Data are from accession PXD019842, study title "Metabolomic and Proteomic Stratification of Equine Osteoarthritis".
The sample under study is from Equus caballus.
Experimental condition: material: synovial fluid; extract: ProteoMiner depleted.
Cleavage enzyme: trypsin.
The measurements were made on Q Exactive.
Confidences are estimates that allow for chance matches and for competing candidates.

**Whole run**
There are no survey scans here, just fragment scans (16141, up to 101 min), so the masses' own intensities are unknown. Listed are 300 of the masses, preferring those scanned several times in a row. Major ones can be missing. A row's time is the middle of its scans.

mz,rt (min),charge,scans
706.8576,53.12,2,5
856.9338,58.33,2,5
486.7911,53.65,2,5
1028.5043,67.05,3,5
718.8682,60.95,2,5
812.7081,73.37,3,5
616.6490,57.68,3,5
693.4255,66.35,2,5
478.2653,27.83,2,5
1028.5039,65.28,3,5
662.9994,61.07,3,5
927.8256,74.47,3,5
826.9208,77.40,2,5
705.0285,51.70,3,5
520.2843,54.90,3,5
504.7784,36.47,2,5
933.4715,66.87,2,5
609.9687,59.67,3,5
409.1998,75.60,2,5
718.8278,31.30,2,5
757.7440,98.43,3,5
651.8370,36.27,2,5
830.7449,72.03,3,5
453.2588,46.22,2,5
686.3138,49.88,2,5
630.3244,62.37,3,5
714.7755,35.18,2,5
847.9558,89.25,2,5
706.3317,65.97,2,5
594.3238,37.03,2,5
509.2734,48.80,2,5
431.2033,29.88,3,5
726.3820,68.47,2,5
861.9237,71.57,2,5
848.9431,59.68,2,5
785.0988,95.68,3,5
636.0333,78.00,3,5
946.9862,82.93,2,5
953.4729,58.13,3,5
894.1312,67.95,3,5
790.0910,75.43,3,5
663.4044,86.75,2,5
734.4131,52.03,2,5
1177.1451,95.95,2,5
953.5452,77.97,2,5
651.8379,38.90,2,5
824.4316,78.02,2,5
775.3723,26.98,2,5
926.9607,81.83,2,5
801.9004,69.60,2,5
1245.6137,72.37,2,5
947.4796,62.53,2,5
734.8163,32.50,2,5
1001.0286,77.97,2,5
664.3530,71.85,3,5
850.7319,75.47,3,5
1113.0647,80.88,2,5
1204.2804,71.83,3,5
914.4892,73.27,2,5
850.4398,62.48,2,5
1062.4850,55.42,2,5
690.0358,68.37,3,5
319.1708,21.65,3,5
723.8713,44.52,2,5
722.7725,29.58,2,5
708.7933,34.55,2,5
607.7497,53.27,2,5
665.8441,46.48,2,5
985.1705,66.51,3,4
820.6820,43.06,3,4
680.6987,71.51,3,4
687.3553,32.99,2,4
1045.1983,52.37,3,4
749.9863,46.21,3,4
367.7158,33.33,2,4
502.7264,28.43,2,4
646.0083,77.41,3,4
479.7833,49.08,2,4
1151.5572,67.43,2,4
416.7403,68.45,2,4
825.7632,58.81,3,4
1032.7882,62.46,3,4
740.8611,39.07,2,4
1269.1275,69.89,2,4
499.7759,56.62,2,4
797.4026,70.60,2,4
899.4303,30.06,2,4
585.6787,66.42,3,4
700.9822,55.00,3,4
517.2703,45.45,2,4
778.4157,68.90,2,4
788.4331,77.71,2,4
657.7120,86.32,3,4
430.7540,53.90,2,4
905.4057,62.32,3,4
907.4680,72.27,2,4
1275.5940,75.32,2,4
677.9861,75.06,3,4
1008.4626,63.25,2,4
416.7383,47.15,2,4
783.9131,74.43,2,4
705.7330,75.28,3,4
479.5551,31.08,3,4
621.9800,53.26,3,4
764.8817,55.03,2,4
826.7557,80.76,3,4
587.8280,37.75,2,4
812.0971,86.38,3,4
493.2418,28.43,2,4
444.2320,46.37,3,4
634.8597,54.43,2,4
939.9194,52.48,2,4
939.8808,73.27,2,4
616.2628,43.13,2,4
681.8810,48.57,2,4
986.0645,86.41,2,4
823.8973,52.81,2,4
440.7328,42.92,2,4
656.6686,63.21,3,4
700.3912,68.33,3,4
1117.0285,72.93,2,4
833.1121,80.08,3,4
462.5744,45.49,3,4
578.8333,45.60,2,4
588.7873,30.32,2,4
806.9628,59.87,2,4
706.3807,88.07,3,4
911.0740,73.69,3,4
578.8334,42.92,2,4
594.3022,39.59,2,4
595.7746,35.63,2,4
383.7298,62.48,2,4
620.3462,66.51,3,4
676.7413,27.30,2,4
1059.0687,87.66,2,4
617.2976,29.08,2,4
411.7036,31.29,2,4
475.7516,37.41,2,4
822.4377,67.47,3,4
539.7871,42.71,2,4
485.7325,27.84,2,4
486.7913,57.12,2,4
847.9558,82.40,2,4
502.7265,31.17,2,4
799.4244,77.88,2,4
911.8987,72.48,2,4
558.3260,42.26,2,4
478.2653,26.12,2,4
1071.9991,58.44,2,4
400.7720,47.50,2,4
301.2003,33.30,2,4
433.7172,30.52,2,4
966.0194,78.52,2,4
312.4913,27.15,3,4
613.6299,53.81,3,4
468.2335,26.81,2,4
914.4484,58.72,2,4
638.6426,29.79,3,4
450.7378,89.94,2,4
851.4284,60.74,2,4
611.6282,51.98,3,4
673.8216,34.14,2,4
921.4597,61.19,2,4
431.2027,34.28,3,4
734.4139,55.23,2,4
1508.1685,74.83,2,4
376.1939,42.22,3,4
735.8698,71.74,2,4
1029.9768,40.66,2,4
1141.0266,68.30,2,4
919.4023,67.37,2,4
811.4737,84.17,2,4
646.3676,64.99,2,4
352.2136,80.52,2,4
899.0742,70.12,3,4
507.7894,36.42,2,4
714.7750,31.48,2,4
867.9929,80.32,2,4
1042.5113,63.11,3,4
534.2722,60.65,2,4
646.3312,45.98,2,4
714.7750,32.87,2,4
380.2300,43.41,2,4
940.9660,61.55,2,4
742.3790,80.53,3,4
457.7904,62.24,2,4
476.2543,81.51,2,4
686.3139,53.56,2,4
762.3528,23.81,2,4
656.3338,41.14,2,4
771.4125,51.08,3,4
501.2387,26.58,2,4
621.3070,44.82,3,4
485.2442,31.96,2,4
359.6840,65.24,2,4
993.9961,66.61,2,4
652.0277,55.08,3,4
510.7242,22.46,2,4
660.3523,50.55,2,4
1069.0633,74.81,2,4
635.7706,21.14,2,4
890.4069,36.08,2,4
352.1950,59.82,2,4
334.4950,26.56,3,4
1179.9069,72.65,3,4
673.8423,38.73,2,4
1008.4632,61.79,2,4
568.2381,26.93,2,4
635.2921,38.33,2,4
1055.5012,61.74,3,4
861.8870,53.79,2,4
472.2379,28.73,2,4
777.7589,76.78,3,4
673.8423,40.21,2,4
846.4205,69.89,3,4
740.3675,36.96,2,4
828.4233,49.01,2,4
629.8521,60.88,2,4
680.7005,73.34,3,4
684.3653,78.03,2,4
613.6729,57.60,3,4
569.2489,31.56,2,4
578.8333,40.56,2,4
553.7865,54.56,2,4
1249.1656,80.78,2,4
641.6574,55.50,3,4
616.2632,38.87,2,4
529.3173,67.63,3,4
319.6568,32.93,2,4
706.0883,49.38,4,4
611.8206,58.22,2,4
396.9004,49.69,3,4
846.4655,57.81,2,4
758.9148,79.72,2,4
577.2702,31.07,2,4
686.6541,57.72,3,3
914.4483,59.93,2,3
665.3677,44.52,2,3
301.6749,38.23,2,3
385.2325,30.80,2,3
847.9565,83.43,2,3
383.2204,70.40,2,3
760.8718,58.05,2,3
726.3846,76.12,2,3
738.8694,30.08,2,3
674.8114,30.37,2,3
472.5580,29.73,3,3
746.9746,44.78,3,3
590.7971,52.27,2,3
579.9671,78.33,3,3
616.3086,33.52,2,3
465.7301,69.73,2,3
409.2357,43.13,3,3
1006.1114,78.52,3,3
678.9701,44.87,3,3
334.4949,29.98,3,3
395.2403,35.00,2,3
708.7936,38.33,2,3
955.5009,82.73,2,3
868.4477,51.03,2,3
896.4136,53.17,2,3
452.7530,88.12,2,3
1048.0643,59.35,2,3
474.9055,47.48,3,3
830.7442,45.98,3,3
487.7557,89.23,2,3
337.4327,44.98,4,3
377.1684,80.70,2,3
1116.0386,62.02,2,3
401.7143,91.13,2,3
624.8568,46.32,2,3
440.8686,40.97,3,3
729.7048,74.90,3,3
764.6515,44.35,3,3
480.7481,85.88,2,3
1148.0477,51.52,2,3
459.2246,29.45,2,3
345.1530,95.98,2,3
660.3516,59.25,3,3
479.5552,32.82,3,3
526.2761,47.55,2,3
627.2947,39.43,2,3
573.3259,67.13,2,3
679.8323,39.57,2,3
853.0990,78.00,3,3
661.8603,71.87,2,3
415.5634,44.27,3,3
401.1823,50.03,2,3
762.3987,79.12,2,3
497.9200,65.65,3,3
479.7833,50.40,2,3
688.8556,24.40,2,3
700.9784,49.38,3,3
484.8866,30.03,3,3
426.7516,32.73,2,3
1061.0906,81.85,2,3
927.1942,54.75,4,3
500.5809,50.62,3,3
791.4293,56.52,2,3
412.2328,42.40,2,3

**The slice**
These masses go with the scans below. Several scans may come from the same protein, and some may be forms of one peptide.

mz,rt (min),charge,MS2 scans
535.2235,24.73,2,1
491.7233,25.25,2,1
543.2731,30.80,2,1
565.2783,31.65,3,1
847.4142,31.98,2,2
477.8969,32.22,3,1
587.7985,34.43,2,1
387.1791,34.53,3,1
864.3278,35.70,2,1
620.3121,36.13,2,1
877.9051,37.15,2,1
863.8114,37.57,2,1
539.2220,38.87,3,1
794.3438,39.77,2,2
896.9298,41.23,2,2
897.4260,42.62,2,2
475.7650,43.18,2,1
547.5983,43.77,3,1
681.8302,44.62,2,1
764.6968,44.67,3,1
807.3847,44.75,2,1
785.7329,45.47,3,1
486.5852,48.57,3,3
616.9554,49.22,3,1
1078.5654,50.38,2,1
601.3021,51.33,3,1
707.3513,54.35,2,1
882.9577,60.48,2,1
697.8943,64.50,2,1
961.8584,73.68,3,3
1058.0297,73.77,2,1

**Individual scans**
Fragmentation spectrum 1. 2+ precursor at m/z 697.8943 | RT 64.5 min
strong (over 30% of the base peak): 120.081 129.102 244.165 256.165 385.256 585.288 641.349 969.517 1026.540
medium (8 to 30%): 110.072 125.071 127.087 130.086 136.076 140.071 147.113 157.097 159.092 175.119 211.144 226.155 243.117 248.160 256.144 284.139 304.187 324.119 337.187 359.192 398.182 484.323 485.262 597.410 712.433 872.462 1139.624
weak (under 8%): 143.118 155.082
What each peak is:
127.087: int. GP-CO
129.102: a2
155.082: int. GP
157.097: b2
175.119: y1
211.144: int. PI
256.165: b3
385.256: y3
484.323: y4
485.262: y8++
597.410: y5
712.433: y6
872.462: y7
969.517: y8
1026.540: y9
1139.624: y10
Sequence: VGVLGPC[Carbamidomethyl]DLVPIR (prob. 99%)
Source protein: Protein 4.2 (EPB42, F6ZDW1)

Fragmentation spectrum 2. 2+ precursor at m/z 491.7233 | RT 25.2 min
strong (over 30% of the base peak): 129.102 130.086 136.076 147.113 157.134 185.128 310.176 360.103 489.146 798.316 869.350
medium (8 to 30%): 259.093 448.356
What each peak is:
129.102: y1-H2O
130.086: y1-NH3
136.076: immonium Y
147.113: y1
157.134: a2
185.128: b2
259.093: int. EE
310.176: y2
360.103: int. DDE
489.146: int. DDEE
798.316: y6
869.350: y7
Sequence: LADDEEYK (prob. 99%)
Source protein: Spectrin alpha, erythrocytic 1 (SPTA1, F6ZK25)

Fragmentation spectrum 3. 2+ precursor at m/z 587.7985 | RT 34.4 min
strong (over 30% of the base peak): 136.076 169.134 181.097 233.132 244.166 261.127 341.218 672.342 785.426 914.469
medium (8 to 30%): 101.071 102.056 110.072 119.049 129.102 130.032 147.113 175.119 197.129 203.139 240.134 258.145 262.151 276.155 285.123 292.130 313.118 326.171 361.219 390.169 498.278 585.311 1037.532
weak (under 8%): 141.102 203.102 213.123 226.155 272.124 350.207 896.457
What each peak is:
102.056: immonium E
110.072: immonium H
175.119: y1
197.129: b2-CH4SO
233.132: a2
261.127: b2
262.151: y2
326.171: b3-CH4SO
361.219: y3
390.169: b3
498.278: y4
585.311: y5
672.342: y6
785.426: y7
896.457: y8-H2O
914.469: y8
Sequence: M[Oxidation]LELSSHVSR (prob. 99%)
Source protein: Alpha-2-macroglobulin (A2M, F6QAD8)

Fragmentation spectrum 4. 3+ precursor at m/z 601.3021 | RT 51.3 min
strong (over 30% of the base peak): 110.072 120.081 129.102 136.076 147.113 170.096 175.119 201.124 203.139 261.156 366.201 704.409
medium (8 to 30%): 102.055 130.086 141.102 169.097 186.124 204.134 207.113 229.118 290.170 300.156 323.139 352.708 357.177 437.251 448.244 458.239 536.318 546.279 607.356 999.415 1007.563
What each peak is:
102.055: immonium E
110.072: immonium H
120.081: immonium F
136.076: immonium Y
141.102: int. PA-CO
169.097: int. PA
175.119: y1
201.124: a2
229.118: b2
300.156: b3
352.708: y6++
437.251: y3
536.318: y4
607.356: y5
704.409: y6
999.415: b9
1007.563: y9
Sequence: VEADDHQGFVPAVYVR (prob. 99%)
Source protein: Spectrin alpha, erythrocytic 1 (SPTA1, F6ZK25)

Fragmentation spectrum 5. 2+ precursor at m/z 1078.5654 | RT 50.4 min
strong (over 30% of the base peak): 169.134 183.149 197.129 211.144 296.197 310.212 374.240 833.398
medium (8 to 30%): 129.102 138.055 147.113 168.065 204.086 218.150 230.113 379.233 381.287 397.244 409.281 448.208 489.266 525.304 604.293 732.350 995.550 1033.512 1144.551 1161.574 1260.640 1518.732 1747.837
What each peak is:
129.102: y1-H2O
147.113: y1
169.134: int. PV-CO
183.149: a2
197.129: int. PV
211.144: b2
218.150: y2
230.113: int. TQ
296.197: int. PVV
310.212: b3
374.240: y4
381.287: a4
397.244: int. PVVT
409.281: b4
489.266: y5
525.304: int. PVVTQ
604.293: y6
732.350: y7
833.398: y8
995.550: b10
1033.512: y10
1144.551: y11-NH3
1161.574: y11
1260.640: y12
1518.732: y15
1747.837: y17
Sequence: IPVVTQGSNVQSLTQDDGVAK (prob. 99%)
Source protein: Complement C3 (C3, A0A9L0RG95)

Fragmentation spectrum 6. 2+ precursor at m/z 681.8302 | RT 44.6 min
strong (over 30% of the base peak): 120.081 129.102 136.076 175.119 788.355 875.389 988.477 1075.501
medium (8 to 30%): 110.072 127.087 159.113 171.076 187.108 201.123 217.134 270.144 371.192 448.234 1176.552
What each peak is:
120.081: immonium F
136.076: immonium Y
159.113: a2
175.119: y1
187.108: b2
201.123: int. SL
270.144: b3-H2O
788.355: y6
875.389: y7
988.477: y8
1075.501: y9
1176.552: y10
Sequence: VSTSLSSSYFER (prob. 99%)
Source protein: Protein 4.2 (EPB42, F6ZDW1)

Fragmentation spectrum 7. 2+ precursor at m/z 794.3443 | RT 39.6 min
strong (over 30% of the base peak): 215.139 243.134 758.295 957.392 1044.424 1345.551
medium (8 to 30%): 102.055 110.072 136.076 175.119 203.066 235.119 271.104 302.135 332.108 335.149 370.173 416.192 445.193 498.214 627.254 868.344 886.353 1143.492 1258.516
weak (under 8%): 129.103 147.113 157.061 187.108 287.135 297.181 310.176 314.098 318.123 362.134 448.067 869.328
What each peak is:
102.055: immonium E
136.076: immonium Y
175.119: y1
187.108: int. VS
203.066: int. SD
215.139: a2
243.134: b2
287.135: int. SAQ
302.135: int. SDV
314.098: int. ESD-H2O
318.123: y2-NH3
332.108: int. ESD
335.149: y2
445.193: b4
498.214: y3
627.254: y4
758.295: y5
868.344: y6-H2O
869.328: y6-NH3
886.353: y6
957.392: y7
1044.424: y8
1143.492: y9
1258.516: y10
1345.551: y11
Sequence: LESDVSAQMEYC[Carbamidomethyl]R (prob. 99%)
Source protein: Fibrinogen beta chain (FGB, F6PH38)

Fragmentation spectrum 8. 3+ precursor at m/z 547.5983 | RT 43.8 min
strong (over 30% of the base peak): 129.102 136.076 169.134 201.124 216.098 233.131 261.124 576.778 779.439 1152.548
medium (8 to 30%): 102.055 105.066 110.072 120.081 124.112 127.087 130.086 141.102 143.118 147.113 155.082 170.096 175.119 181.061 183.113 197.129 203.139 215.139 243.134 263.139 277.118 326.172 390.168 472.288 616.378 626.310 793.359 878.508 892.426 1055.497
What each peak is:
102.055: immonium E
129.102: y1-H2O
130.086: y1-NH3
136.076: immonium Y
147.113: y1
197.129: b2-CH4SO
215.139: int. LE-CO
216.098: int. NT
233.131: a2
243.134: int. LE
261.124: b2
263.139: int. YV
326.172: b3-CH4SO
390.168: b3
576.778: y9++
626.310: y10++
793.359: y6
892.426: y7
1055.497: y8
1152.548: y9
Sequence: M[Oxidation]LEVPYVDRNTC[Carbamidomethyl]K (prob. 99%)
Source protein: Coagulation factor X (F10, F6TDH5)

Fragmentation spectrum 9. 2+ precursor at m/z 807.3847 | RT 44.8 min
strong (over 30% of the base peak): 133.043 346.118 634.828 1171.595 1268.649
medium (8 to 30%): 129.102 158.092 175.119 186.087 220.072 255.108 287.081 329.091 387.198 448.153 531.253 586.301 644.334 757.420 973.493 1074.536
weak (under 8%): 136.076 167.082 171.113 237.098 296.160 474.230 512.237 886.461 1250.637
What each peak is:
133.043: immonium C(cam)
158.092: a2
171.113: int. LG
175.119: y1
186.087: b2
296.160: int. PPT
329.091: b3-NH3
346.118: b3
387.198: y3
474.230: y4
512.237: int. PPTSE
531.253: y5
586.301: y11++
634.828: y12++
644.334: y6
757.420: y7
886.461: y8
973.493: y9
1074.536: y10
1171.595: y11
1250.637: y12-H2O
1268.649: y12
Sequence: NAC[Carbamidomethyl]PPTSELLGSPDR (prob. 99%)
Source protein: Glutathione peroxidase (GPX3, A0A9L0SW24)

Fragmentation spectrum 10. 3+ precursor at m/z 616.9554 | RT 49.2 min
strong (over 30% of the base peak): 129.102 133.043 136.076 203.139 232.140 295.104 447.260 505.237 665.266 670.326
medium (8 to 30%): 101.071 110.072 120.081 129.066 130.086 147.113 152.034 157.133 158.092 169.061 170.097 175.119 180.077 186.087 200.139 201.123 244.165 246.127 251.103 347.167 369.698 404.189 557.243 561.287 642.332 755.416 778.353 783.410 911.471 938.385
What each peak is:
101.071: immonium Q
133.043: immonium C(cam)
158.092: y1-NH3
175.119: y1
232.140: y2
347.167: y3
404.189: y4
505.237: y5
557.243: b5
642.332: a6
665.266: y6
670.326: b6
755.416: a7
778.353: y7
783.410: b7
911.471: b8
938.385: y8
Sequence: DNRGNLLQC[Carbamidomethyl]IC[Carbamidomethyl]TGN[Deamidated]GR (prob. 99%)
Source protein: Fibronectin (FN1, Q28377)

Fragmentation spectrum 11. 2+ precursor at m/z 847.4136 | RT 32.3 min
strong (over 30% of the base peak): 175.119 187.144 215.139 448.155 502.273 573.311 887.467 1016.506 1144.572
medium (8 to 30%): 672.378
What each peak is:
175.119: y1
187.144: a2
215.139: b2
502.273: y4
573.311: y5
672.378: y6
887.467: y8
1016.506: y9
1144.572: y10
Sequence: TLTSM[Oxidation]QESQVAQQAR (prob. 99%)
Source protein: Apolipoprotein C-III (APOC3, P0DN28)

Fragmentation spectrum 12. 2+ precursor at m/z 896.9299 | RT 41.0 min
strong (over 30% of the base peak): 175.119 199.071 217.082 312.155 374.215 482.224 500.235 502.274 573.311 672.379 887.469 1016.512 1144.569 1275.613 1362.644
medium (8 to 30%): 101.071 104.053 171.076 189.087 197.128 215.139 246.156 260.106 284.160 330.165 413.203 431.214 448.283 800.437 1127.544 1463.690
Against scan 11, the neutral mass is about 99.03 Da heavier. The peaks in common include that scan's y1, y4, y5, y6, y8, y9 and y10.
What each peak is:
101.071: immonium Q
104.053: immonium M
175.119: y1
189.087: a2
197.128: int. TL-H2O
199.071: b2-H2O
215.139: int. TL
217.082: b2
246.156: y2
260.106: int. MQ
312.155: b3-H2O
330.165: b3
374.215: y3
413.203: b4-H2O
431.214: b4
500.235: b5-H2O
502.274: y4
573.311: y5
672.379: y6
800.437: y7
887.469: y8
1016.512: y9
1127.544: y10-NH3
1144.569: y10
1275.613: y11
1362.644: y12
1463.690: y13
Sequence: DTLTSMQESQVAQQAR (prob. 99%)
Source protein: Apolipoprotein C-III (APOC3, P0DN28)

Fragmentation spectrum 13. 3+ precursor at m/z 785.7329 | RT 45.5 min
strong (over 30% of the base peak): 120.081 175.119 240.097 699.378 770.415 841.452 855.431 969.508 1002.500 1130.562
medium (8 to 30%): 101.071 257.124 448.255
What each peak is:
101.071: immonium Q
120.081: immonium F
175.119: y1
257.124: int. QQ
699.378: y7
770.415: y8
841.452: y9
855.431: b8
969.508: y10
1002.500: b9
1130.562: b10
Sequence: ALRDQAEAFQQQQAAPVEGAAR (prob. 90%)
Source protein: Spectrin alpha, erythrocytic 1 (SPTA1, F6ZK25)

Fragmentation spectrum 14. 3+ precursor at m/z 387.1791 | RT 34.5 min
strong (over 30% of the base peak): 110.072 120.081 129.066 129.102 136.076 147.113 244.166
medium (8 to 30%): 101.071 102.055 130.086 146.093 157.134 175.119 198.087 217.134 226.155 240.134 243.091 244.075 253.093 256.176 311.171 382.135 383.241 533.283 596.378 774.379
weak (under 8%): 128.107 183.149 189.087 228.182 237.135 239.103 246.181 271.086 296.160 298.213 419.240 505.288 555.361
What each peak is:
101.071: a1
102.055: immonium E
110.072: immonium H
120.081: immonium F
129.102: y1-H2O
130.086: y1-NH3
147.113: y1
246.181: y2
271.086: b2-H2O
382.135: int. EDH
383.241: y3
774.379: y6
Sequence: QC[Carbamidomethyl]PFEDHVK (prob. 99%)
Source protein: Albumin (ALB, P35747)

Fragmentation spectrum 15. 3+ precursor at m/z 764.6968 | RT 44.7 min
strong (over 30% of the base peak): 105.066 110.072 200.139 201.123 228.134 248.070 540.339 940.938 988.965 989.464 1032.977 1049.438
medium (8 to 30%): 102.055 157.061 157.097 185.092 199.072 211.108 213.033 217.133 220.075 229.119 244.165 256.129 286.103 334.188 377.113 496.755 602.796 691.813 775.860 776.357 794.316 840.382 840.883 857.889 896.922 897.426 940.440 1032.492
What each peak is: no assignments
Sequence: unassigned

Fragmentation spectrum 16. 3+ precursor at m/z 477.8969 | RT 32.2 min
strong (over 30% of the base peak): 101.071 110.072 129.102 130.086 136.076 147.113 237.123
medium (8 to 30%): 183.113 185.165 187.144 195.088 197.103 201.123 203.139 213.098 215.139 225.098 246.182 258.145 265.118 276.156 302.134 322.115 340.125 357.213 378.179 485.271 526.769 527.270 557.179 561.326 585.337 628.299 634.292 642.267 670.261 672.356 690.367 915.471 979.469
What each peak is:
101.071: immonium Q
110.072: immonium H
129.102: y1-H2O
130.086: y1-NH3
147.113: y1
201.123: a2
246.182: y2
322.115: int. DSH-H2O
340.125: int. DSH
357.213: y3-NH3
485.271: y4-NH3
585.337: y5-CH4SO
634.292: b11-H2O++
642.267: a6
670.261: b6
915.471: y8-CH4SO
979.469: y8
Sequence: LDSHGC[Carbamidomethyl]IM[Oxidation]QQVK (prob. 90%)
Source protein: Alpha-2-macroglobulin (A2M, F6QAD8)

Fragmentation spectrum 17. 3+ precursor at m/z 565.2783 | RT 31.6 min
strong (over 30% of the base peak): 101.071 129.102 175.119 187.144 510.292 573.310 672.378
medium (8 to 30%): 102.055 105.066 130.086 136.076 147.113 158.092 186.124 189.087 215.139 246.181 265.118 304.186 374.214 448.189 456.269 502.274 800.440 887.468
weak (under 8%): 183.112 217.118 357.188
Same neutral mass as scan 11, in a different charge state. Recurring here: scan 11's b2, y1, y4, y5, y6 and y8.
What each peak is:
101.071: immonium Q
102.055: immonium E
158.092: y1-NH3
175.119: y1
187.144: a2
189.087: int. TS
215.139: b2
357.188: y3-NH3
374.214: y3
502.274: y4
573.310: y5
672.378: y6
800.440: y7
887.468: y8
Sequence: TLTSM[Oxidation]QESQVAQQAR (prob. 99%)
Source protein: Apolipoprotein C-III (APOC3, P0DN28)

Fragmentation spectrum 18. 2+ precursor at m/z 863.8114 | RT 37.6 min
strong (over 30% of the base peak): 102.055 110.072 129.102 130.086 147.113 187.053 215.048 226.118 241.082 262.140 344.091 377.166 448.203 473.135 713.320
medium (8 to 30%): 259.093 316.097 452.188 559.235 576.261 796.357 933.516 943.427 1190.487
What each peak is:
102.055: immonium E
110.072: immonium H
129.102: y1-H2O
130.086: y1-NH3
147.113: y1
187.053: a2
215.048: b2
241.082: int. EE-H2O
259.093: int. EE
262.140: y2
316.097: a3
344.091: b3
377.166: y3
448.203: y4
452.188: int. HQAD
473.135: b4
559.235: y5-NH3
576.261: y5
713.320: y6
796.357: y7-CH4SO
943.427: y8-CH4SO
1190.487: y10-CH4SO
Sequence: C[Pyro-carbamidomethyl]AEESC[Carbamidomethyl]FM[Oxidation]HQADDK (prob. 75%); or another sequence or form (prob. 25%)
Source protein: Complement C3 (C3, A0A9L0RG95), if the peptide is right

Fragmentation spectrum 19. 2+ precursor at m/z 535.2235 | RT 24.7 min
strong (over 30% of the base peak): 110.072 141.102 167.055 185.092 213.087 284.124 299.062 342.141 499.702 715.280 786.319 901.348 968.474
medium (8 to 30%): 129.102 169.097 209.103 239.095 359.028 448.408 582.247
What each peak is:
110.072: immonium H
141.102: a2
169.097: b2
185.092: int. PD-CO
209.103: int. HA
213.087: int. PD
284.124: b3
342.141: y3
499.702: y10++
715.280: y7
786.319: y8
901.348: y9
Sequence: APDAGGC[Carbamidomethyl]VHAD (prob. 99%)
Source protein: Fibrinogen beta chain (FGB, F6PH38)

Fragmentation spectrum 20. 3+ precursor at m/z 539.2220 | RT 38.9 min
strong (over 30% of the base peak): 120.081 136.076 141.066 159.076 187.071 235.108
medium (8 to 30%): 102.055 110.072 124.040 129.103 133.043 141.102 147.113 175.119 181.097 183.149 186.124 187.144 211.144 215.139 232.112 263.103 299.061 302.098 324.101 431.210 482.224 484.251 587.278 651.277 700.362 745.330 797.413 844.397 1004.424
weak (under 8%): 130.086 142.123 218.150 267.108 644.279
What each peak is:
102.055: immonium E
110.072: immonium H
120.081: immonium F
129.103: y1-H2O
130.086: y1-NH3
133.043: immonium C(cam)
136.076: immonium Y
147.113: y1
159.076: a2
187.071: b2
218.150: y2
235.108: int. DF-CO
263.103: int. DF
267.108: int. HE
302.098: b3
324.101: int. YC[Carbamidomethyl]
484.251: y4
644.279: y5
745.330: y6
844.397: y7
1004.424: y8
Sequence: GEDFYC[Carbamidomethyl]VTC[Carbamidomethyl]HEAK (prob. 99%)
Source protein: Four and a half LIM domains protein 1 (FHL1, A0A9L0R1E1)

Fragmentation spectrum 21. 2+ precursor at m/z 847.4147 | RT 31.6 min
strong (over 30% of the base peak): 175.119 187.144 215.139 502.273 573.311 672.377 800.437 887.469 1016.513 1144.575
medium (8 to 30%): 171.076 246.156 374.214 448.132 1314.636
Same neutral mass as scan 17, in a different charge state and at about the same time. Recurring here: that scan's b2, y1, y3, y4, y5, y6, y7 and y8.
What each peak is:
175.119: y1
187.144: a2
215.139: b2
246.156: y2
374.214: y3
502.273: y4
573.311: y5
672.377: y6
800.437: y7
887.469: y8
1016.513: y9
1144.575: y10
1314.636: y12-CH4SO
Sequence: TLTSM[Oxidation]QESQVAQQAR (prob. 99%)
Source protein: Apolipoprotein C-III (APOC3, P0DN28)

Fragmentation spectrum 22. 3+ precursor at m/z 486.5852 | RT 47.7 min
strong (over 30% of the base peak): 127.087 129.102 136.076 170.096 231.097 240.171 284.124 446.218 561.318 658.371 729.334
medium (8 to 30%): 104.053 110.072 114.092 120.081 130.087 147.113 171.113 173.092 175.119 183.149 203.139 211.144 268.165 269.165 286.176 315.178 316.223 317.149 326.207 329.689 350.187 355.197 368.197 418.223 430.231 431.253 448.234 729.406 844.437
What each peak is:
104.053: immonium M
175.119: y1
284.124: int. PAD
315.178: b3
329.689: y5++
418.223: a4
446.218: b4
448.234: y3
561.318: y4
658.371: y5
729.334: b7
729.406: y6
844.437: y7
Sequence: RSAMPADAPLC[Carbamidomethyl]LR (prob. 99%)
Source protein: Fibromodulin (FMOD, A2Q126)

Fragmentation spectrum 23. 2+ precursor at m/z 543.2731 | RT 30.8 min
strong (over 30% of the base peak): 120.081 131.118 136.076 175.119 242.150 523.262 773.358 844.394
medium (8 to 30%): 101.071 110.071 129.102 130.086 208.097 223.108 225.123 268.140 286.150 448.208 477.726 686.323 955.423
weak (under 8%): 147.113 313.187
What each peak is:
101.071: immonium Q
136.076: immonium Y
175.119: y1
225.123: b2-NH3
242.150: b2
286.150: y2-NH3
313.187: b3
477.726: y8-H2O++
523.262: y4
686.323: y5
773.358: y6
844.394: y7
955.423: y8-NH3
Sequence: LQASYGYQR (prob. 99%)
Source protein: Spectrin alpha, erythrocytic 1 (SPTA1, F6ZK25)

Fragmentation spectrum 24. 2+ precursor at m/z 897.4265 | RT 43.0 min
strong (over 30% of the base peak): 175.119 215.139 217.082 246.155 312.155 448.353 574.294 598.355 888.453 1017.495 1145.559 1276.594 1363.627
Against scan 12, the neutral mass is about 0.99 Da heavier. The peaks in common include scan 12's b2, y1 and y2. Moved by the same mass: scan 12's y5 to 574.294, y8 to 888.453, y9 to 1017.495, y10 to 1145.559, y11 to 1276.594.
What each peak is:
175.119: y1
215.139: int. TL
217.082: b2
246.155: y2
312.155: b3-H2O
574.294: y5
888.453: y8
1017.495: y9
1145.559: y10
1276.594: y11
1363.627: y12
Sequence: DTLTSMQESQVAQQ[Deamidated]AR (prob. 75%); or DTLTSMQESQVAQ[Deamidated]QAR (prob. 25%)
The doubt is over which residue is modified.
Source protein: Apolipoprotein C-III (APOC3, P0DN28)

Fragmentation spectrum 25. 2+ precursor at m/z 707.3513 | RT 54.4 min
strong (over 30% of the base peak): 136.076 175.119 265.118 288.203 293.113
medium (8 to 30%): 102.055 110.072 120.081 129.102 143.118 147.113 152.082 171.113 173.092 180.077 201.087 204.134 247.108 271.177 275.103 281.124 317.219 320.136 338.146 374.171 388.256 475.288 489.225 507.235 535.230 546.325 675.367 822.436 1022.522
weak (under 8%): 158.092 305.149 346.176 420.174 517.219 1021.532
What each peak is:
102.055: a1
120.081: immonium F
129.102: y1-H2O
136.076: immonium Y
143.118: int. VA-CO
147.113: y1
171.113: int. VA
173.092: int. AQ[Deamidated]-CO
201.087: int. AQ[Deamidated]
204.134: y2
265.118: a2
275.103: b2-H2O
293.113: b2
317.219: y3
374.171: b3-H2O
388.256: y4
475.288: y5
546.325: y6
675.367: y7
822.436: y8
1022.522: y10
Sequence: EYVAQ[Deamidated]FEASALGK (prob. 95%)
Source protein: Apolipoprotein A-I (APOA1, A0A9L0RR06)

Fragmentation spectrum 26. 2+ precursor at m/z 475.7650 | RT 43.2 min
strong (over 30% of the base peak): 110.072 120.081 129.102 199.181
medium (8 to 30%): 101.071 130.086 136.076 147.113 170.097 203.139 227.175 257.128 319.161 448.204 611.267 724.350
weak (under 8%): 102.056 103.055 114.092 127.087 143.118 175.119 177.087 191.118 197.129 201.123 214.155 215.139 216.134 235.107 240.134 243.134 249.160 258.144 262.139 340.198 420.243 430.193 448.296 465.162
What each peak is:
102.056: immonium E
129.102: y1-H2O
130.086: y1-NH3
136.076: immonium Y
147.113: y1
199.181: a2
227.175: b2
262.139: y2
319.161: y3
430.193: y4-H2O
448.204: y4
465.162: int. YEGN[Deamidated]
611.267: y5
724.350: y6
Sequence: LLIYEGN[Deamidated]K (prob. 99%)
Source protein: a variant or close relative of Immmunoglobulin lambda light chain variable region (IGL, A0A0A1E981)

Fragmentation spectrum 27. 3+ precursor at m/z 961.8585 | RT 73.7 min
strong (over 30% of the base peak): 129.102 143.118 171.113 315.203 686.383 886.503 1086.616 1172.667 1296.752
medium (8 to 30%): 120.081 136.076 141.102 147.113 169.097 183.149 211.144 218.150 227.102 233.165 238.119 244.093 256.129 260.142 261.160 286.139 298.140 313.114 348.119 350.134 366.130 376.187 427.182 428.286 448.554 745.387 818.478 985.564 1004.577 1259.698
What each peak is:
129.102: y1-H2O
136.076: immonium Y
143.118: a2
147.113: y1
171.113: b2
218.150: y2
238.119: int. SPA-H2O
256.129: int. SPA
286.139: b3
298.140: int. PEA
315.203: y3
427.182: int. PEAE
428.286: y4
818.478: y7
1004.577: y9
1172.667: y11
1259.698: y12
Sequence: AVDQSVLLMKPEAELSPASVYNLLPAK (prob. 90%)
Source protein: Alpha-2-macroglobulin (A2M, F6QAD8)

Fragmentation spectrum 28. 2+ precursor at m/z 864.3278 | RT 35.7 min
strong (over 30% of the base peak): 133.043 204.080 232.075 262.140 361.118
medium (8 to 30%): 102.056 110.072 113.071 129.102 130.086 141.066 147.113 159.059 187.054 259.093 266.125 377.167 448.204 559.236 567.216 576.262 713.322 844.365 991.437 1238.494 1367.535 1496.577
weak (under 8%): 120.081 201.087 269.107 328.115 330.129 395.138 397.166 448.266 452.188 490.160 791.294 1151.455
What each peak is:
102.056: immonium E
110.072: immonium H
120.081: immonium F
129.102: y1-H2O
130.086: y1-NH3
133.043: a1
147.113: y1
201.087: int. AE
204.080: a2
232.075: b2
259.093: int. EE
262.140: y2
266.125: int. HQ
269.107: int. MH
330.129: int. AEE
361.118: b3
377.167: y3
395.138: int. SC[Carbamidomethyl]F
397.166: int. MHQ
448.204: y4
452.188: int. HQAD
490.160: b4
559.236: y5-NH3
576.262: y5
713.322: y6
844.365: y7
991.437: y8
1151.455: y9
1238.494: y10
1367.535: y11
1496.577: y12
Sequence: C[Carbamidomethyl]AEESC[Carbamidomethyl]FMHQADDK (prob. 99%)
Source protein: Complement C3 (C3, A0A9L0RG95)

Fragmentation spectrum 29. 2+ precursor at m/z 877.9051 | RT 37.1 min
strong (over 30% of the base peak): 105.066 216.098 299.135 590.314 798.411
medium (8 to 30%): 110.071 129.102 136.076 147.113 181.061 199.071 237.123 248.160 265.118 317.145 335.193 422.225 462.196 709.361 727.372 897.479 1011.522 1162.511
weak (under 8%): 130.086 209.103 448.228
What each peak is: no assignments
Sequence: no confident match

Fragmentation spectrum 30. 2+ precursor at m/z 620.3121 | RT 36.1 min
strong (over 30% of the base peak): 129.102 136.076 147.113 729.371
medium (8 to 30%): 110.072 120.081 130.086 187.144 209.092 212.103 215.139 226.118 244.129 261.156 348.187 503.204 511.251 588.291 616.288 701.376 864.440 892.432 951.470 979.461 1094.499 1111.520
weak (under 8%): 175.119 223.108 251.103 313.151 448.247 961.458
What each peak is:
129.102: y1-H2O
130.086: y1-NH3
136.076: immonium Y
147.113: y1
223.108: int. YS-CO
244.129: y2-NH3
251.103: int. YS
261.156: y2
348.187: y3
503.204: b4
511.251: y4
588.291: a5
616.288: b5
701.376: a6
729.371: b6
864.440: a7
892.432: b7
951.470: a8
961.458: b8-H2O
979.461: b8
Sequence: RGEC[Carbamidomethyl]IIYSNK (prob. 99%)
Source protein: Afamin (AFM, F7B3I5)

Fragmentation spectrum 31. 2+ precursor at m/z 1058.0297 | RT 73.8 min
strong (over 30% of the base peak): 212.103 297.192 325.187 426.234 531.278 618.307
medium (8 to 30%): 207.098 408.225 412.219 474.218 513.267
What each peak is:
207.098: y2
212.103: int. PGG
325.187: int. PGGL
426.234: int. PGGLT
474.218: b5
513.267: y6-H2O
531.278: y6
618.307: y7
Sequence: VTASDPLDALGSEGALSPGGLTS (prob. 60%); or another sequence or form (prob. 40%)
Source protein: C4a anaphylatoxin (LOC100059239, A0A9L0R7H5), if the peptide is right

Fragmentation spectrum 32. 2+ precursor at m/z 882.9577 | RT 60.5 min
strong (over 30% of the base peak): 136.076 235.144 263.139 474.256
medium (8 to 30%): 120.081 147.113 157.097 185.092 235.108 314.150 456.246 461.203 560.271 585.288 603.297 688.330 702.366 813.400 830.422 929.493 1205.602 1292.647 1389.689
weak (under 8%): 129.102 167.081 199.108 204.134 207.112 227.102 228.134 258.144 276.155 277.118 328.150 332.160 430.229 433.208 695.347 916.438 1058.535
What each peak is:
120.081: immonium F
129.102: y1-H2O
136.076: immonium Y
147.113: y1
157.097: int. PS-CO
167.081: int. PS-H2O
185.092: int. PS
199.108: int. PT
207.112: int. SF-CO
227.102: int. EP
228.134: int. VQ
235.108: int. SF
235.144: a2
258.144: y2-H2O
263.139: b2
276.155: y2
277.118: int. FE
314.150: int. PSF-H2O
328.150: int. EPT
332.160: int. PSF
456.246: y4-H2O
461.203: int. PSFE
474.256: y4
560.271: int. PSFEV
585.288: y5-H2O
603.297: y5
688.330: int. PSFEVQ
695.347: y12++
702.366: y6
813.400: y7-NH3
830.422: y7
929.493: y8
1058.535: y9
1205.602: y10
1292.647: y11
1389.689: y12
Sequence: YVLPSFEVQVEPTEK (prob. 99%)
Source protein: Complement C3 (C3, A0A9L0RG95)

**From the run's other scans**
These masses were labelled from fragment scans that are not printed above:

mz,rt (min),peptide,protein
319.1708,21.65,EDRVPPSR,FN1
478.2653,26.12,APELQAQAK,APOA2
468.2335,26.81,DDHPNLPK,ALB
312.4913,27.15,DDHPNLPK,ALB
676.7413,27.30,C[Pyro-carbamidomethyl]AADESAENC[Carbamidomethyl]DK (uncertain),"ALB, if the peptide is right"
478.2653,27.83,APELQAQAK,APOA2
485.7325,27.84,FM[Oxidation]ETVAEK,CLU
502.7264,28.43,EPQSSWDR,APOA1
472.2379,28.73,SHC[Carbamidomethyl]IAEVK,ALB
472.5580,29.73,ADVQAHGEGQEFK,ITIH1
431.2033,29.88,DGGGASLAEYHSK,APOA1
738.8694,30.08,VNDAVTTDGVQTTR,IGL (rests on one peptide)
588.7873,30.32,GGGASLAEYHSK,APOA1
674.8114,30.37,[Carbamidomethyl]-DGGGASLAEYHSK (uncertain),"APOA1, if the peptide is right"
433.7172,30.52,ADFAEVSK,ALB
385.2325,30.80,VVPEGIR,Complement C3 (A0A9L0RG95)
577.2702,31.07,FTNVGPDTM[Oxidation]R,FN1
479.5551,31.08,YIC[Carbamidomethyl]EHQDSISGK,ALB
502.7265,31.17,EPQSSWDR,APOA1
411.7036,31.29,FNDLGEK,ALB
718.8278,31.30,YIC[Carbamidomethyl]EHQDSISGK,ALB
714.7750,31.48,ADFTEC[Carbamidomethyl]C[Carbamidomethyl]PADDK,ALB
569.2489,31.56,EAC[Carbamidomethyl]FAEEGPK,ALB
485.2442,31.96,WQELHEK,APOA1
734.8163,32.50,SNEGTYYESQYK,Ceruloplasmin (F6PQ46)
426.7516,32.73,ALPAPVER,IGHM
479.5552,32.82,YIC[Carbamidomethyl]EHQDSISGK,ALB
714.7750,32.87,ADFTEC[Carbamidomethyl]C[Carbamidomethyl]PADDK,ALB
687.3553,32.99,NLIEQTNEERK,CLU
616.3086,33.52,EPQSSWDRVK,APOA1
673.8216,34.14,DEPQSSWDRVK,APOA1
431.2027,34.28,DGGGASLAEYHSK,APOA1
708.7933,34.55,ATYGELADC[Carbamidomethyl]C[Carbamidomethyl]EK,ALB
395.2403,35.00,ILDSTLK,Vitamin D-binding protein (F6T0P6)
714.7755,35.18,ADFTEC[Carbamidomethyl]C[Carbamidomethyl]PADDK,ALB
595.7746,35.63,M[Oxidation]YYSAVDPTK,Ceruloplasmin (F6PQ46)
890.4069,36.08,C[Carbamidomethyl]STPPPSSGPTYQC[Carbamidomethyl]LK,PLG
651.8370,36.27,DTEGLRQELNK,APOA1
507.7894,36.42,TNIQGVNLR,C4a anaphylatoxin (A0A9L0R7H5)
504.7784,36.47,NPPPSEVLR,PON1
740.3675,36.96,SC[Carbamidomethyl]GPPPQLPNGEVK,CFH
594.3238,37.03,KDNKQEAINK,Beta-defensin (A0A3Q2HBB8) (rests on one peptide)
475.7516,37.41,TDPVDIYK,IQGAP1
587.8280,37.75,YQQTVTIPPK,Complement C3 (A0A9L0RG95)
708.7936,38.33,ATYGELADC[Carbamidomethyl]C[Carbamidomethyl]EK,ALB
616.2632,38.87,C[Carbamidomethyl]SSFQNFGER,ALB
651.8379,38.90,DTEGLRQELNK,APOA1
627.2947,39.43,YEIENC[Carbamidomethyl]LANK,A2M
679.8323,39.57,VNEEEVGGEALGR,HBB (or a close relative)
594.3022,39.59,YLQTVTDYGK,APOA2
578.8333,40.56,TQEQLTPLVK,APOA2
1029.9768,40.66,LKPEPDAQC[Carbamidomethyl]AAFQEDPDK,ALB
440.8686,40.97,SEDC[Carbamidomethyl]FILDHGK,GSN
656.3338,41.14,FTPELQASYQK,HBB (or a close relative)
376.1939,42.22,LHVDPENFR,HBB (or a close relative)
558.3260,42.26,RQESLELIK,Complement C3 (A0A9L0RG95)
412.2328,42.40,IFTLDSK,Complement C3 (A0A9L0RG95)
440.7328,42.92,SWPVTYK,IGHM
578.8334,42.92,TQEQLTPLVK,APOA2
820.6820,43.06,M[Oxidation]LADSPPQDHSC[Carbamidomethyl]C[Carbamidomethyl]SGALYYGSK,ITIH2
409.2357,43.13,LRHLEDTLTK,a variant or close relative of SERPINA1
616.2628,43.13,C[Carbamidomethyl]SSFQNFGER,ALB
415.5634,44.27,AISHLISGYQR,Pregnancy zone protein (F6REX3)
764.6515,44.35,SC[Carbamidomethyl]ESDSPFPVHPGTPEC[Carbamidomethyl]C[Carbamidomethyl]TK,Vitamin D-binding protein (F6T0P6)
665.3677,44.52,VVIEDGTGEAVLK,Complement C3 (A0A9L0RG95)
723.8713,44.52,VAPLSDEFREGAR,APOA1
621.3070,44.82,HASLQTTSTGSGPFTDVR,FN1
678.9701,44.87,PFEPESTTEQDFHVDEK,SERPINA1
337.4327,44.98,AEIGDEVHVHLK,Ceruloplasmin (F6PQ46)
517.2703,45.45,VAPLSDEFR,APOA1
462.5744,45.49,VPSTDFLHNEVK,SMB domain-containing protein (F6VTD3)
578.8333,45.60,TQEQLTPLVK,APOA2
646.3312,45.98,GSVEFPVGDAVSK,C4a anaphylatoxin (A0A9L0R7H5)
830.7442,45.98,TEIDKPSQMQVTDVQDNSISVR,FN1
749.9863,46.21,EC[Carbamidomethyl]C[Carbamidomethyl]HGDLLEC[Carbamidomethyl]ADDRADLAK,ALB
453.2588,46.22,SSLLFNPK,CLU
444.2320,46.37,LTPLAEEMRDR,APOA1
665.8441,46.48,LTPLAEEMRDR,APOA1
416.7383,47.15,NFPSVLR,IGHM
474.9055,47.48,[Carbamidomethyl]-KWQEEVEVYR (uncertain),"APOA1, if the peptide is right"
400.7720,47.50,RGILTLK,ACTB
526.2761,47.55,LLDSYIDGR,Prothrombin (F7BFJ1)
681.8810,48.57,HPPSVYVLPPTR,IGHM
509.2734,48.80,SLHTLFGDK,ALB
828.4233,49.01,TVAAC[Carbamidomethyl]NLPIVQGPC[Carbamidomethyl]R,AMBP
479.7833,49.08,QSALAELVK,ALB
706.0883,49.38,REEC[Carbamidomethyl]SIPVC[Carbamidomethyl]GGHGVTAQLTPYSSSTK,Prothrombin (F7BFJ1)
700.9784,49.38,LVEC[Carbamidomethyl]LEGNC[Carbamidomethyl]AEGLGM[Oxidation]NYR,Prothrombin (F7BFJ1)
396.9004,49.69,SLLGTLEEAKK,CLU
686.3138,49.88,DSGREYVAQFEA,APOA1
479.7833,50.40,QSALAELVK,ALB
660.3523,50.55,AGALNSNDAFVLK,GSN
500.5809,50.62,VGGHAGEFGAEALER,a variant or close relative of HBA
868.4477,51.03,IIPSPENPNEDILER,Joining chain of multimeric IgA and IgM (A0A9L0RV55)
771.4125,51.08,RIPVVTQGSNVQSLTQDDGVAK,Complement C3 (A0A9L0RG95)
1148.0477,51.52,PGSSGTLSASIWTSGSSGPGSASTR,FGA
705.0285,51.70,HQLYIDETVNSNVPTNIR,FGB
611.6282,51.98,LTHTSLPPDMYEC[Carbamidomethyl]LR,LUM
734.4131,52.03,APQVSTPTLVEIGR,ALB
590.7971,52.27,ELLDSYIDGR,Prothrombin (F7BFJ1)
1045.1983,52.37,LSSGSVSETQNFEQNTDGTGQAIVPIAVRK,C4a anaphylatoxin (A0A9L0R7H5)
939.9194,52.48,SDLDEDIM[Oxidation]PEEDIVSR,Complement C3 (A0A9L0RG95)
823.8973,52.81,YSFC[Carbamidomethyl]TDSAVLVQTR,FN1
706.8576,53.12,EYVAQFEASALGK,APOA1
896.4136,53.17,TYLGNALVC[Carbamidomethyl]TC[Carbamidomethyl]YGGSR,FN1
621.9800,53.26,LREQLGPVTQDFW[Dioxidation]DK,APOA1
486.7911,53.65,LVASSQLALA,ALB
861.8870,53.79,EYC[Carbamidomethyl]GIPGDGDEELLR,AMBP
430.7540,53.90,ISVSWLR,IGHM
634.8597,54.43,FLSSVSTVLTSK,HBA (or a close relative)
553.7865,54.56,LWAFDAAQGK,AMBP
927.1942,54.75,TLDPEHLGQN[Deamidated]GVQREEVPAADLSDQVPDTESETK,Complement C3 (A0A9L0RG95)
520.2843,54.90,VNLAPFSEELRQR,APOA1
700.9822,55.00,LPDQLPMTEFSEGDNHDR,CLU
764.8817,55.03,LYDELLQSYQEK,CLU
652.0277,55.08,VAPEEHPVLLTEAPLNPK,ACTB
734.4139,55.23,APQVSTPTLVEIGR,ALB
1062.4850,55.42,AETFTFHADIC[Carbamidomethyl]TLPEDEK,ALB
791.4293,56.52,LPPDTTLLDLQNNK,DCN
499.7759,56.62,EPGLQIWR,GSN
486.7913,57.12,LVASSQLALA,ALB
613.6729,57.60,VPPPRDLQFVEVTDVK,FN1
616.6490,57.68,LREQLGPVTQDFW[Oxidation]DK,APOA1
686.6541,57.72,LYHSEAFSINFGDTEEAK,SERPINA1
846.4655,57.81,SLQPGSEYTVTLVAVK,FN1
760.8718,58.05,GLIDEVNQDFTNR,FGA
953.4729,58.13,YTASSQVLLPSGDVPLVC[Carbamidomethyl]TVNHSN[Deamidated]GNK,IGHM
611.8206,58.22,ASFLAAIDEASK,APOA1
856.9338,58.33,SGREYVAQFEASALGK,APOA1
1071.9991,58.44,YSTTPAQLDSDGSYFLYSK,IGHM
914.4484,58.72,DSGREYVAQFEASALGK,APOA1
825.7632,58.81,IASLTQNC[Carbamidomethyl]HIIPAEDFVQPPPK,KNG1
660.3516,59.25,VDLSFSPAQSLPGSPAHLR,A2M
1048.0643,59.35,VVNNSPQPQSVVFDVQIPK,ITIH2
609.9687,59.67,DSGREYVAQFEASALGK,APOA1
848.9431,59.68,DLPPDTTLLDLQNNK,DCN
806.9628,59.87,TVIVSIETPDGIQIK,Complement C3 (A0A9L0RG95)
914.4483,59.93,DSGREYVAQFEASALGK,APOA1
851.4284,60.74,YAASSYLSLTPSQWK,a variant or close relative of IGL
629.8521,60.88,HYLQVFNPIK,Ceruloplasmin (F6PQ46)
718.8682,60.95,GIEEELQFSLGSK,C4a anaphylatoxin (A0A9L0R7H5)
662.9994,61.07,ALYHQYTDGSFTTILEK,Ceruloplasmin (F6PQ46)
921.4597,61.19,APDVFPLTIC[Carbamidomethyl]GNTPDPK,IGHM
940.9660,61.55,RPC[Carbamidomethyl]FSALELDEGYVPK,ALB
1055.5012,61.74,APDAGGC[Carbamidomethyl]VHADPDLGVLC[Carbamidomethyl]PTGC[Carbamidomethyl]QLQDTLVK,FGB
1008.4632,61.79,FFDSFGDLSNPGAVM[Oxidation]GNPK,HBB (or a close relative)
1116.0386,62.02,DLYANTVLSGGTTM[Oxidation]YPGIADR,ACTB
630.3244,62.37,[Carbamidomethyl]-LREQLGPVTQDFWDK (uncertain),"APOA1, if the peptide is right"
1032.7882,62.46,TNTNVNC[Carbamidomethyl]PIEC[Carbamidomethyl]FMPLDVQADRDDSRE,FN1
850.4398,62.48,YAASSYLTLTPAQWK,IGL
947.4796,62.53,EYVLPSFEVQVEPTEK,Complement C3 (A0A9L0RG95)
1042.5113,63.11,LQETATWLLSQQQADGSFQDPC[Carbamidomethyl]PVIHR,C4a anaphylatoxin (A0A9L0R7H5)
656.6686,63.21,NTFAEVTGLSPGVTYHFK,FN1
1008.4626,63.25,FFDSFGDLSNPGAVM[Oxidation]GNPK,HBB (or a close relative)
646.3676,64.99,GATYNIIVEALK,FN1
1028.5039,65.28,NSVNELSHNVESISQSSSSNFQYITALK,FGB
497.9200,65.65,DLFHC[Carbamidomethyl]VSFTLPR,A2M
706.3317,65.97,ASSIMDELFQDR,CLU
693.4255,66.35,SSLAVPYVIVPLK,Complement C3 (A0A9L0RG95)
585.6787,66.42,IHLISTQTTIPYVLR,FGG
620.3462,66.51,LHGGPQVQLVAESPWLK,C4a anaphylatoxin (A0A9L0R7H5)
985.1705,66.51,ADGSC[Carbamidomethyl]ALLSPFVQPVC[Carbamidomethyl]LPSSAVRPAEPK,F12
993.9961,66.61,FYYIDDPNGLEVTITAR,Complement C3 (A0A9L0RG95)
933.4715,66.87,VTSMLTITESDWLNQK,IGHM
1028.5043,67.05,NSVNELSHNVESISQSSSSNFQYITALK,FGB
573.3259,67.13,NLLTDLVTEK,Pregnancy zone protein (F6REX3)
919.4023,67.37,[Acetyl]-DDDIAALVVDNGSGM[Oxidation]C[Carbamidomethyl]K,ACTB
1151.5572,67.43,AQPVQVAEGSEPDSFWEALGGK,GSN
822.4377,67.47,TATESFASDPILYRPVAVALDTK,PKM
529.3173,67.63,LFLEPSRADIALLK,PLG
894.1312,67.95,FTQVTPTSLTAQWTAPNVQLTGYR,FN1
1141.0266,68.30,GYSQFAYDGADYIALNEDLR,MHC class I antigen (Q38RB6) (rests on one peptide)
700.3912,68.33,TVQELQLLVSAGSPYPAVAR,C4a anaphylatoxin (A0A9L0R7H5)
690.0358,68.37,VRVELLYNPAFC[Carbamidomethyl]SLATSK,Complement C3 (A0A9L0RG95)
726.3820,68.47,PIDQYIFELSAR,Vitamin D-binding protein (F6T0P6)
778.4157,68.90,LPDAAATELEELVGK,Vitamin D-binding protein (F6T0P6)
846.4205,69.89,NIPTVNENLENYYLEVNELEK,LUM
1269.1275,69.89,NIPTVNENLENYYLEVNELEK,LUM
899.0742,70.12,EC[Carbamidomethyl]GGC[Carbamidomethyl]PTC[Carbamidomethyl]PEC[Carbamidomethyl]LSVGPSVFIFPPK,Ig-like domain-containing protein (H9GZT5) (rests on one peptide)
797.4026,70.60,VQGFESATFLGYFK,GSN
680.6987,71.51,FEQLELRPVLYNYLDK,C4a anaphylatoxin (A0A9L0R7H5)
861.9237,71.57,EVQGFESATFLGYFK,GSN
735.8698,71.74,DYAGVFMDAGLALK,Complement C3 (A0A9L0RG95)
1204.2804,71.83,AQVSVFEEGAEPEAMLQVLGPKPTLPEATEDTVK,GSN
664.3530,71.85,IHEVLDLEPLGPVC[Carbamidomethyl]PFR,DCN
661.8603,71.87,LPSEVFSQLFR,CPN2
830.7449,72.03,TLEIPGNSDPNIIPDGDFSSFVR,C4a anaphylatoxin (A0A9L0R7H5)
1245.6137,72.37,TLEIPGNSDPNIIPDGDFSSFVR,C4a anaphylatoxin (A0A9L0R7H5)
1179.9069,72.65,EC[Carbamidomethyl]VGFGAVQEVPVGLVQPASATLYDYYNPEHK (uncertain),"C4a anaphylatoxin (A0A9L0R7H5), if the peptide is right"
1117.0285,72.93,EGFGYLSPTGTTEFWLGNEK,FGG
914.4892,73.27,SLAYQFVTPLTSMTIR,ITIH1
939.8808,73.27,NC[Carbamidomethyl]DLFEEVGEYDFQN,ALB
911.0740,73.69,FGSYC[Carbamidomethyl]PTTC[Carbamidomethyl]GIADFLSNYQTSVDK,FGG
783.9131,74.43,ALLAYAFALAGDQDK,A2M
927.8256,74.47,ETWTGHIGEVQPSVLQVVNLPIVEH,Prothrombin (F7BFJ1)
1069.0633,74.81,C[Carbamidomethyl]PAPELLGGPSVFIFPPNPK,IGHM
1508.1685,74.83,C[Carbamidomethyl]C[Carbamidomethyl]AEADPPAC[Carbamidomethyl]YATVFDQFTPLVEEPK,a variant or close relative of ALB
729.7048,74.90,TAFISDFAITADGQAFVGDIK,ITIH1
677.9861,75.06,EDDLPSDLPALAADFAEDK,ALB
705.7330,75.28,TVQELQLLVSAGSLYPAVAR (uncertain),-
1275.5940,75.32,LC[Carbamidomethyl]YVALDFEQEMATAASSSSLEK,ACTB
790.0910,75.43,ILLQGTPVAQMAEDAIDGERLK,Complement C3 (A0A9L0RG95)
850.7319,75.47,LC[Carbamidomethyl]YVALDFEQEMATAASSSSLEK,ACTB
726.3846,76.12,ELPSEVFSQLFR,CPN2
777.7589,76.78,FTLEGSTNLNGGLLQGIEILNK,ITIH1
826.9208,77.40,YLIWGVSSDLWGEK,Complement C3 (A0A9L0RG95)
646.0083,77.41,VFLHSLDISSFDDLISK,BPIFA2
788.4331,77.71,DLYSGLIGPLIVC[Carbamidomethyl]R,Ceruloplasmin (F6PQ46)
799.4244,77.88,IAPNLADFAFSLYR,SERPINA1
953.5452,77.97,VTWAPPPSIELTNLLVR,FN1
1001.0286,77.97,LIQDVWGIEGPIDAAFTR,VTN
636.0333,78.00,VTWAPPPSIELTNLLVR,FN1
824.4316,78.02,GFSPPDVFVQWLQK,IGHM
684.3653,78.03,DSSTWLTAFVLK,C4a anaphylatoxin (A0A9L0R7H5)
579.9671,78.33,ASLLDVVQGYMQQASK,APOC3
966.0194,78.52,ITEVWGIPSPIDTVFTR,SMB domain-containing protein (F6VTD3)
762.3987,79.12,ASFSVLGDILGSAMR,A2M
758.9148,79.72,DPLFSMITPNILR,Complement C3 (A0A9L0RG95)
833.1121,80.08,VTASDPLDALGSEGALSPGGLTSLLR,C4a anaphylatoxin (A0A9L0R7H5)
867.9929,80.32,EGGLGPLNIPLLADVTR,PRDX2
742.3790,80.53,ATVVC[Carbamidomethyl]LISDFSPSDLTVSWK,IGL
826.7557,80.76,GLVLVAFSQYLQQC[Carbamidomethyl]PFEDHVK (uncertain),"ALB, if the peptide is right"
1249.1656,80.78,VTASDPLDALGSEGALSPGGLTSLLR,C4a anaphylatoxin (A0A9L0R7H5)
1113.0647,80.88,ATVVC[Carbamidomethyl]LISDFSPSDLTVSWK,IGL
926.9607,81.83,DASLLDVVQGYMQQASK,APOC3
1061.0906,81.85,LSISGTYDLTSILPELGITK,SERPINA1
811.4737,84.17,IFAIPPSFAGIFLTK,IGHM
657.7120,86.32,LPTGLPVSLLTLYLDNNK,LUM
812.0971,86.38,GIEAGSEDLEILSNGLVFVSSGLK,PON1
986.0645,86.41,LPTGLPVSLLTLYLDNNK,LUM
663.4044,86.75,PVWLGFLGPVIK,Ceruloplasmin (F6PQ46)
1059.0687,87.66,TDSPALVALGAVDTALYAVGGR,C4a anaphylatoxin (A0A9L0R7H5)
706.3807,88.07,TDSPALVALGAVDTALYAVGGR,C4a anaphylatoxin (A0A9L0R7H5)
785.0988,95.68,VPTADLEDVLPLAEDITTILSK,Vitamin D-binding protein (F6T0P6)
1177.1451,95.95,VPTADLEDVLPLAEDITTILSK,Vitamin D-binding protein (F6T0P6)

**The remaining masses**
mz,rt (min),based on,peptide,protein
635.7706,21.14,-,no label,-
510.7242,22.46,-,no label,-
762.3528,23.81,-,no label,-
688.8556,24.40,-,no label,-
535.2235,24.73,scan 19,APDAGGC[Carbamidomethyl]VHAD,FGB
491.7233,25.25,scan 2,LADDEEYK,SPTA1
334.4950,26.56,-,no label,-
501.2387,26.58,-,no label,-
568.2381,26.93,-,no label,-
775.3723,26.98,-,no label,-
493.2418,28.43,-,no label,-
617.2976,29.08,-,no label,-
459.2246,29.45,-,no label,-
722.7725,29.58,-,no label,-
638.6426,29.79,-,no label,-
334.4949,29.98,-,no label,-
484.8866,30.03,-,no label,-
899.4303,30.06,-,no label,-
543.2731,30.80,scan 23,LQASYGYQR,SPTA1
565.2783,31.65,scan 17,TLTSM[Oxidation]QESQVAQQAR,APOC3
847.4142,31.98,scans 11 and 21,TLTSM[Oxidation]QESQVAQQAR,APOC3
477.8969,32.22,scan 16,LDSHGC[Carbamidomethyl]IM[Oxidation]QQVK,A2M
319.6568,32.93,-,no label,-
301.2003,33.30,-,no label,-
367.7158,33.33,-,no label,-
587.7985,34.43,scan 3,M[Oxidation]LELSSHVSR,A2M
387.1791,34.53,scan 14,QC[Carbamidomethyl]PFEDHVK,ALB
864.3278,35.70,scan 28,C[Carbamidomethyl]AEESC[Carbamidomethyl]FMHQADDK,Complement C3 (A0A9L0RG95)
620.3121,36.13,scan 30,RGEC[Carbamidomethyl]IIYSNK,AFM
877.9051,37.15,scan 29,no label,-
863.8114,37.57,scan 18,C[Pyro-carbamidomethyl]AEESC[Carbamidomethyl]FM[Oxidation]HQADDK (uncertain),"Complement C3 (A0A9L0RG95), if the peptide is right"
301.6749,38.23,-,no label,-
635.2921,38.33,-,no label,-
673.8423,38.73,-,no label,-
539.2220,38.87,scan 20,GEDFYC[Carbamidomethyl]VTC[Carbamidomethyl]HEAK,FHL1
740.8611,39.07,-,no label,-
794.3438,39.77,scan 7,LESDVSAQMEYC[Carbamidomethyl]R,FGB
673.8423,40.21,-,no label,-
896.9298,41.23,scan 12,DTLTSMQESQVAQQAR,APOC3
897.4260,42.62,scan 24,DTLTSMQESQVAQQ[Deamidated]AR (site uncertain),APOC3
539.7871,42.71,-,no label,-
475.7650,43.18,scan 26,LLIYEGN[Deamidated]K,a variant or close relative of IGL
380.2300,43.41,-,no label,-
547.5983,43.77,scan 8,M[Oxidation]LEVPYVDRNTC[Carbamidomethyl]K,F10
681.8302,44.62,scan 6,VSTSLSSSYFER,EPB42
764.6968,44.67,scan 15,no label,-
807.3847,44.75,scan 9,NAC[Carbamidomethyl]PPTSELLGSPDR,GPX3
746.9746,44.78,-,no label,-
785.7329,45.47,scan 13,ALRDQAEAFQQQQAAPVEGAAR,SPTA1
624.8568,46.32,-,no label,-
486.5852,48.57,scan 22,RSAMPADAPLC[Carbamidomethyl]LR,FMOD
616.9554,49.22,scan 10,DNRGNLLQC[Carbamidomethyl]IC[Carbamidomethyl]TGN[Deamidated]GR,FN1
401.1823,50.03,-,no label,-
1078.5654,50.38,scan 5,IPVVTQGSNVQSLTQDDGVAK,Complement C3 (A0A9L0RG95)
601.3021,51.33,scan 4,VEADDHQGFVPAVYVR,SPTA1
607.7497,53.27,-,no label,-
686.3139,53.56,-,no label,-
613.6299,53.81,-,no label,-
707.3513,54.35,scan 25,EYVAQ[Deamidated]FEASALGK,APOA1
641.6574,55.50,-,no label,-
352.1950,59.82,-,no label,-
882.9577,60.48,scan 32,YVLPSFEVQVEPTEK,Complement C3 (A0A9L0RG95)
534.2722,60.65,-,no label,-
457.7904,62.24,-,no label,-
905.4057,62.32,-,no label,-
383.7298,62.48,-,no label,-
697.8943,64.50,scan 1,VGVLGPC[Carbamidomethyl]DLVPIR,EPB42
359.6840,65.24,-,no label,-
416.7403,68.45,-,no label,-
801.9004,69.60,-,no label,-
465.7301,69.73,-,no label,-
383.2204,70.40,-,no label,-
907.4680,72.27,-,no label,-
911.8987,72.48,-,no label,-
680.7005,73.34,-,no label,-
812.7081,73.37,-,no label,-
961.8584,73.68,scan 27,AVDQSVLLMKPEAELSPASVYNLLPAK,A2M
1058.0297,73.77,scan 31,VTASDPLDALGSEGALSPGGLTS (uncertain),"C4a anaphylatoxin (A0A9L0R7H5), if the peptide is right"
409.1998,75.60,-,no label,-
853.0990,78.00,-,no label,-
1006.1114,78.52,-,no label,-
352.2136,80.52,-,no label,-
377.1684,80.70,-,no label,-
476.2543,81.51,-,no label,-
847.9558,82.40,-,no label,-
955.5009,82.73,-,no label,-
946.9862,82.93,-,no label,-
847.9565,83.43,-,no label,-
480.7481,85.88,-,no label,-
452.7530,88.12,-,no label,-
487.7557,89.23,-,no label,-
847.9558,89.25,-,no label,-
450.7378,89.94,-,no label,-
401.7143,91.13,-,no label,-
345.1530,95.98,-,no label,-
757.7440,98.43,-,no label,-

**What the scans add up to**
- Scans 1 and 6: 2 peptides of Protein 4.2 (EPB42, F6ZDW1). These scans cover residues 365-377 and 555-566 of its 721 residues.
- Scans 2, 4, 13 and 23: 4 peptides of Spectrin alpha, erythrocytic 1 (SPTA1, F6ZK25). These scans cover residues 357-365, 595-602, 948-969 and 1008-1023 of its 2320 residues.
- Scans 3, 16 and 27: 3 peptides of Alpha-2-macroglobulin (A2M, F6QAD8). These scans cover residues 294-305, 601-627 and 1393-1402 of its 1467 residues.
- Scans 5, 28 and 32: 3 peptides of Complement C3 (C3, A0A9L0RG95). These scans cover residues 300-314, 460-480 and 1586-1599 of its 1736 residues. Scan 18 may belong here too.
- Scans 7 and 19: 2 peptides of Fibrinogen beta chain (FGB, F6PH38). These scans cover residues 93-103 and 216-228 of its 495 residues.
- Scans 11, 12, 17, 21 and 24: 2 peptides of Apolipoprotein C-III (APOC3, P0DN28). These scans cover residues 43-58 of its 97 residues.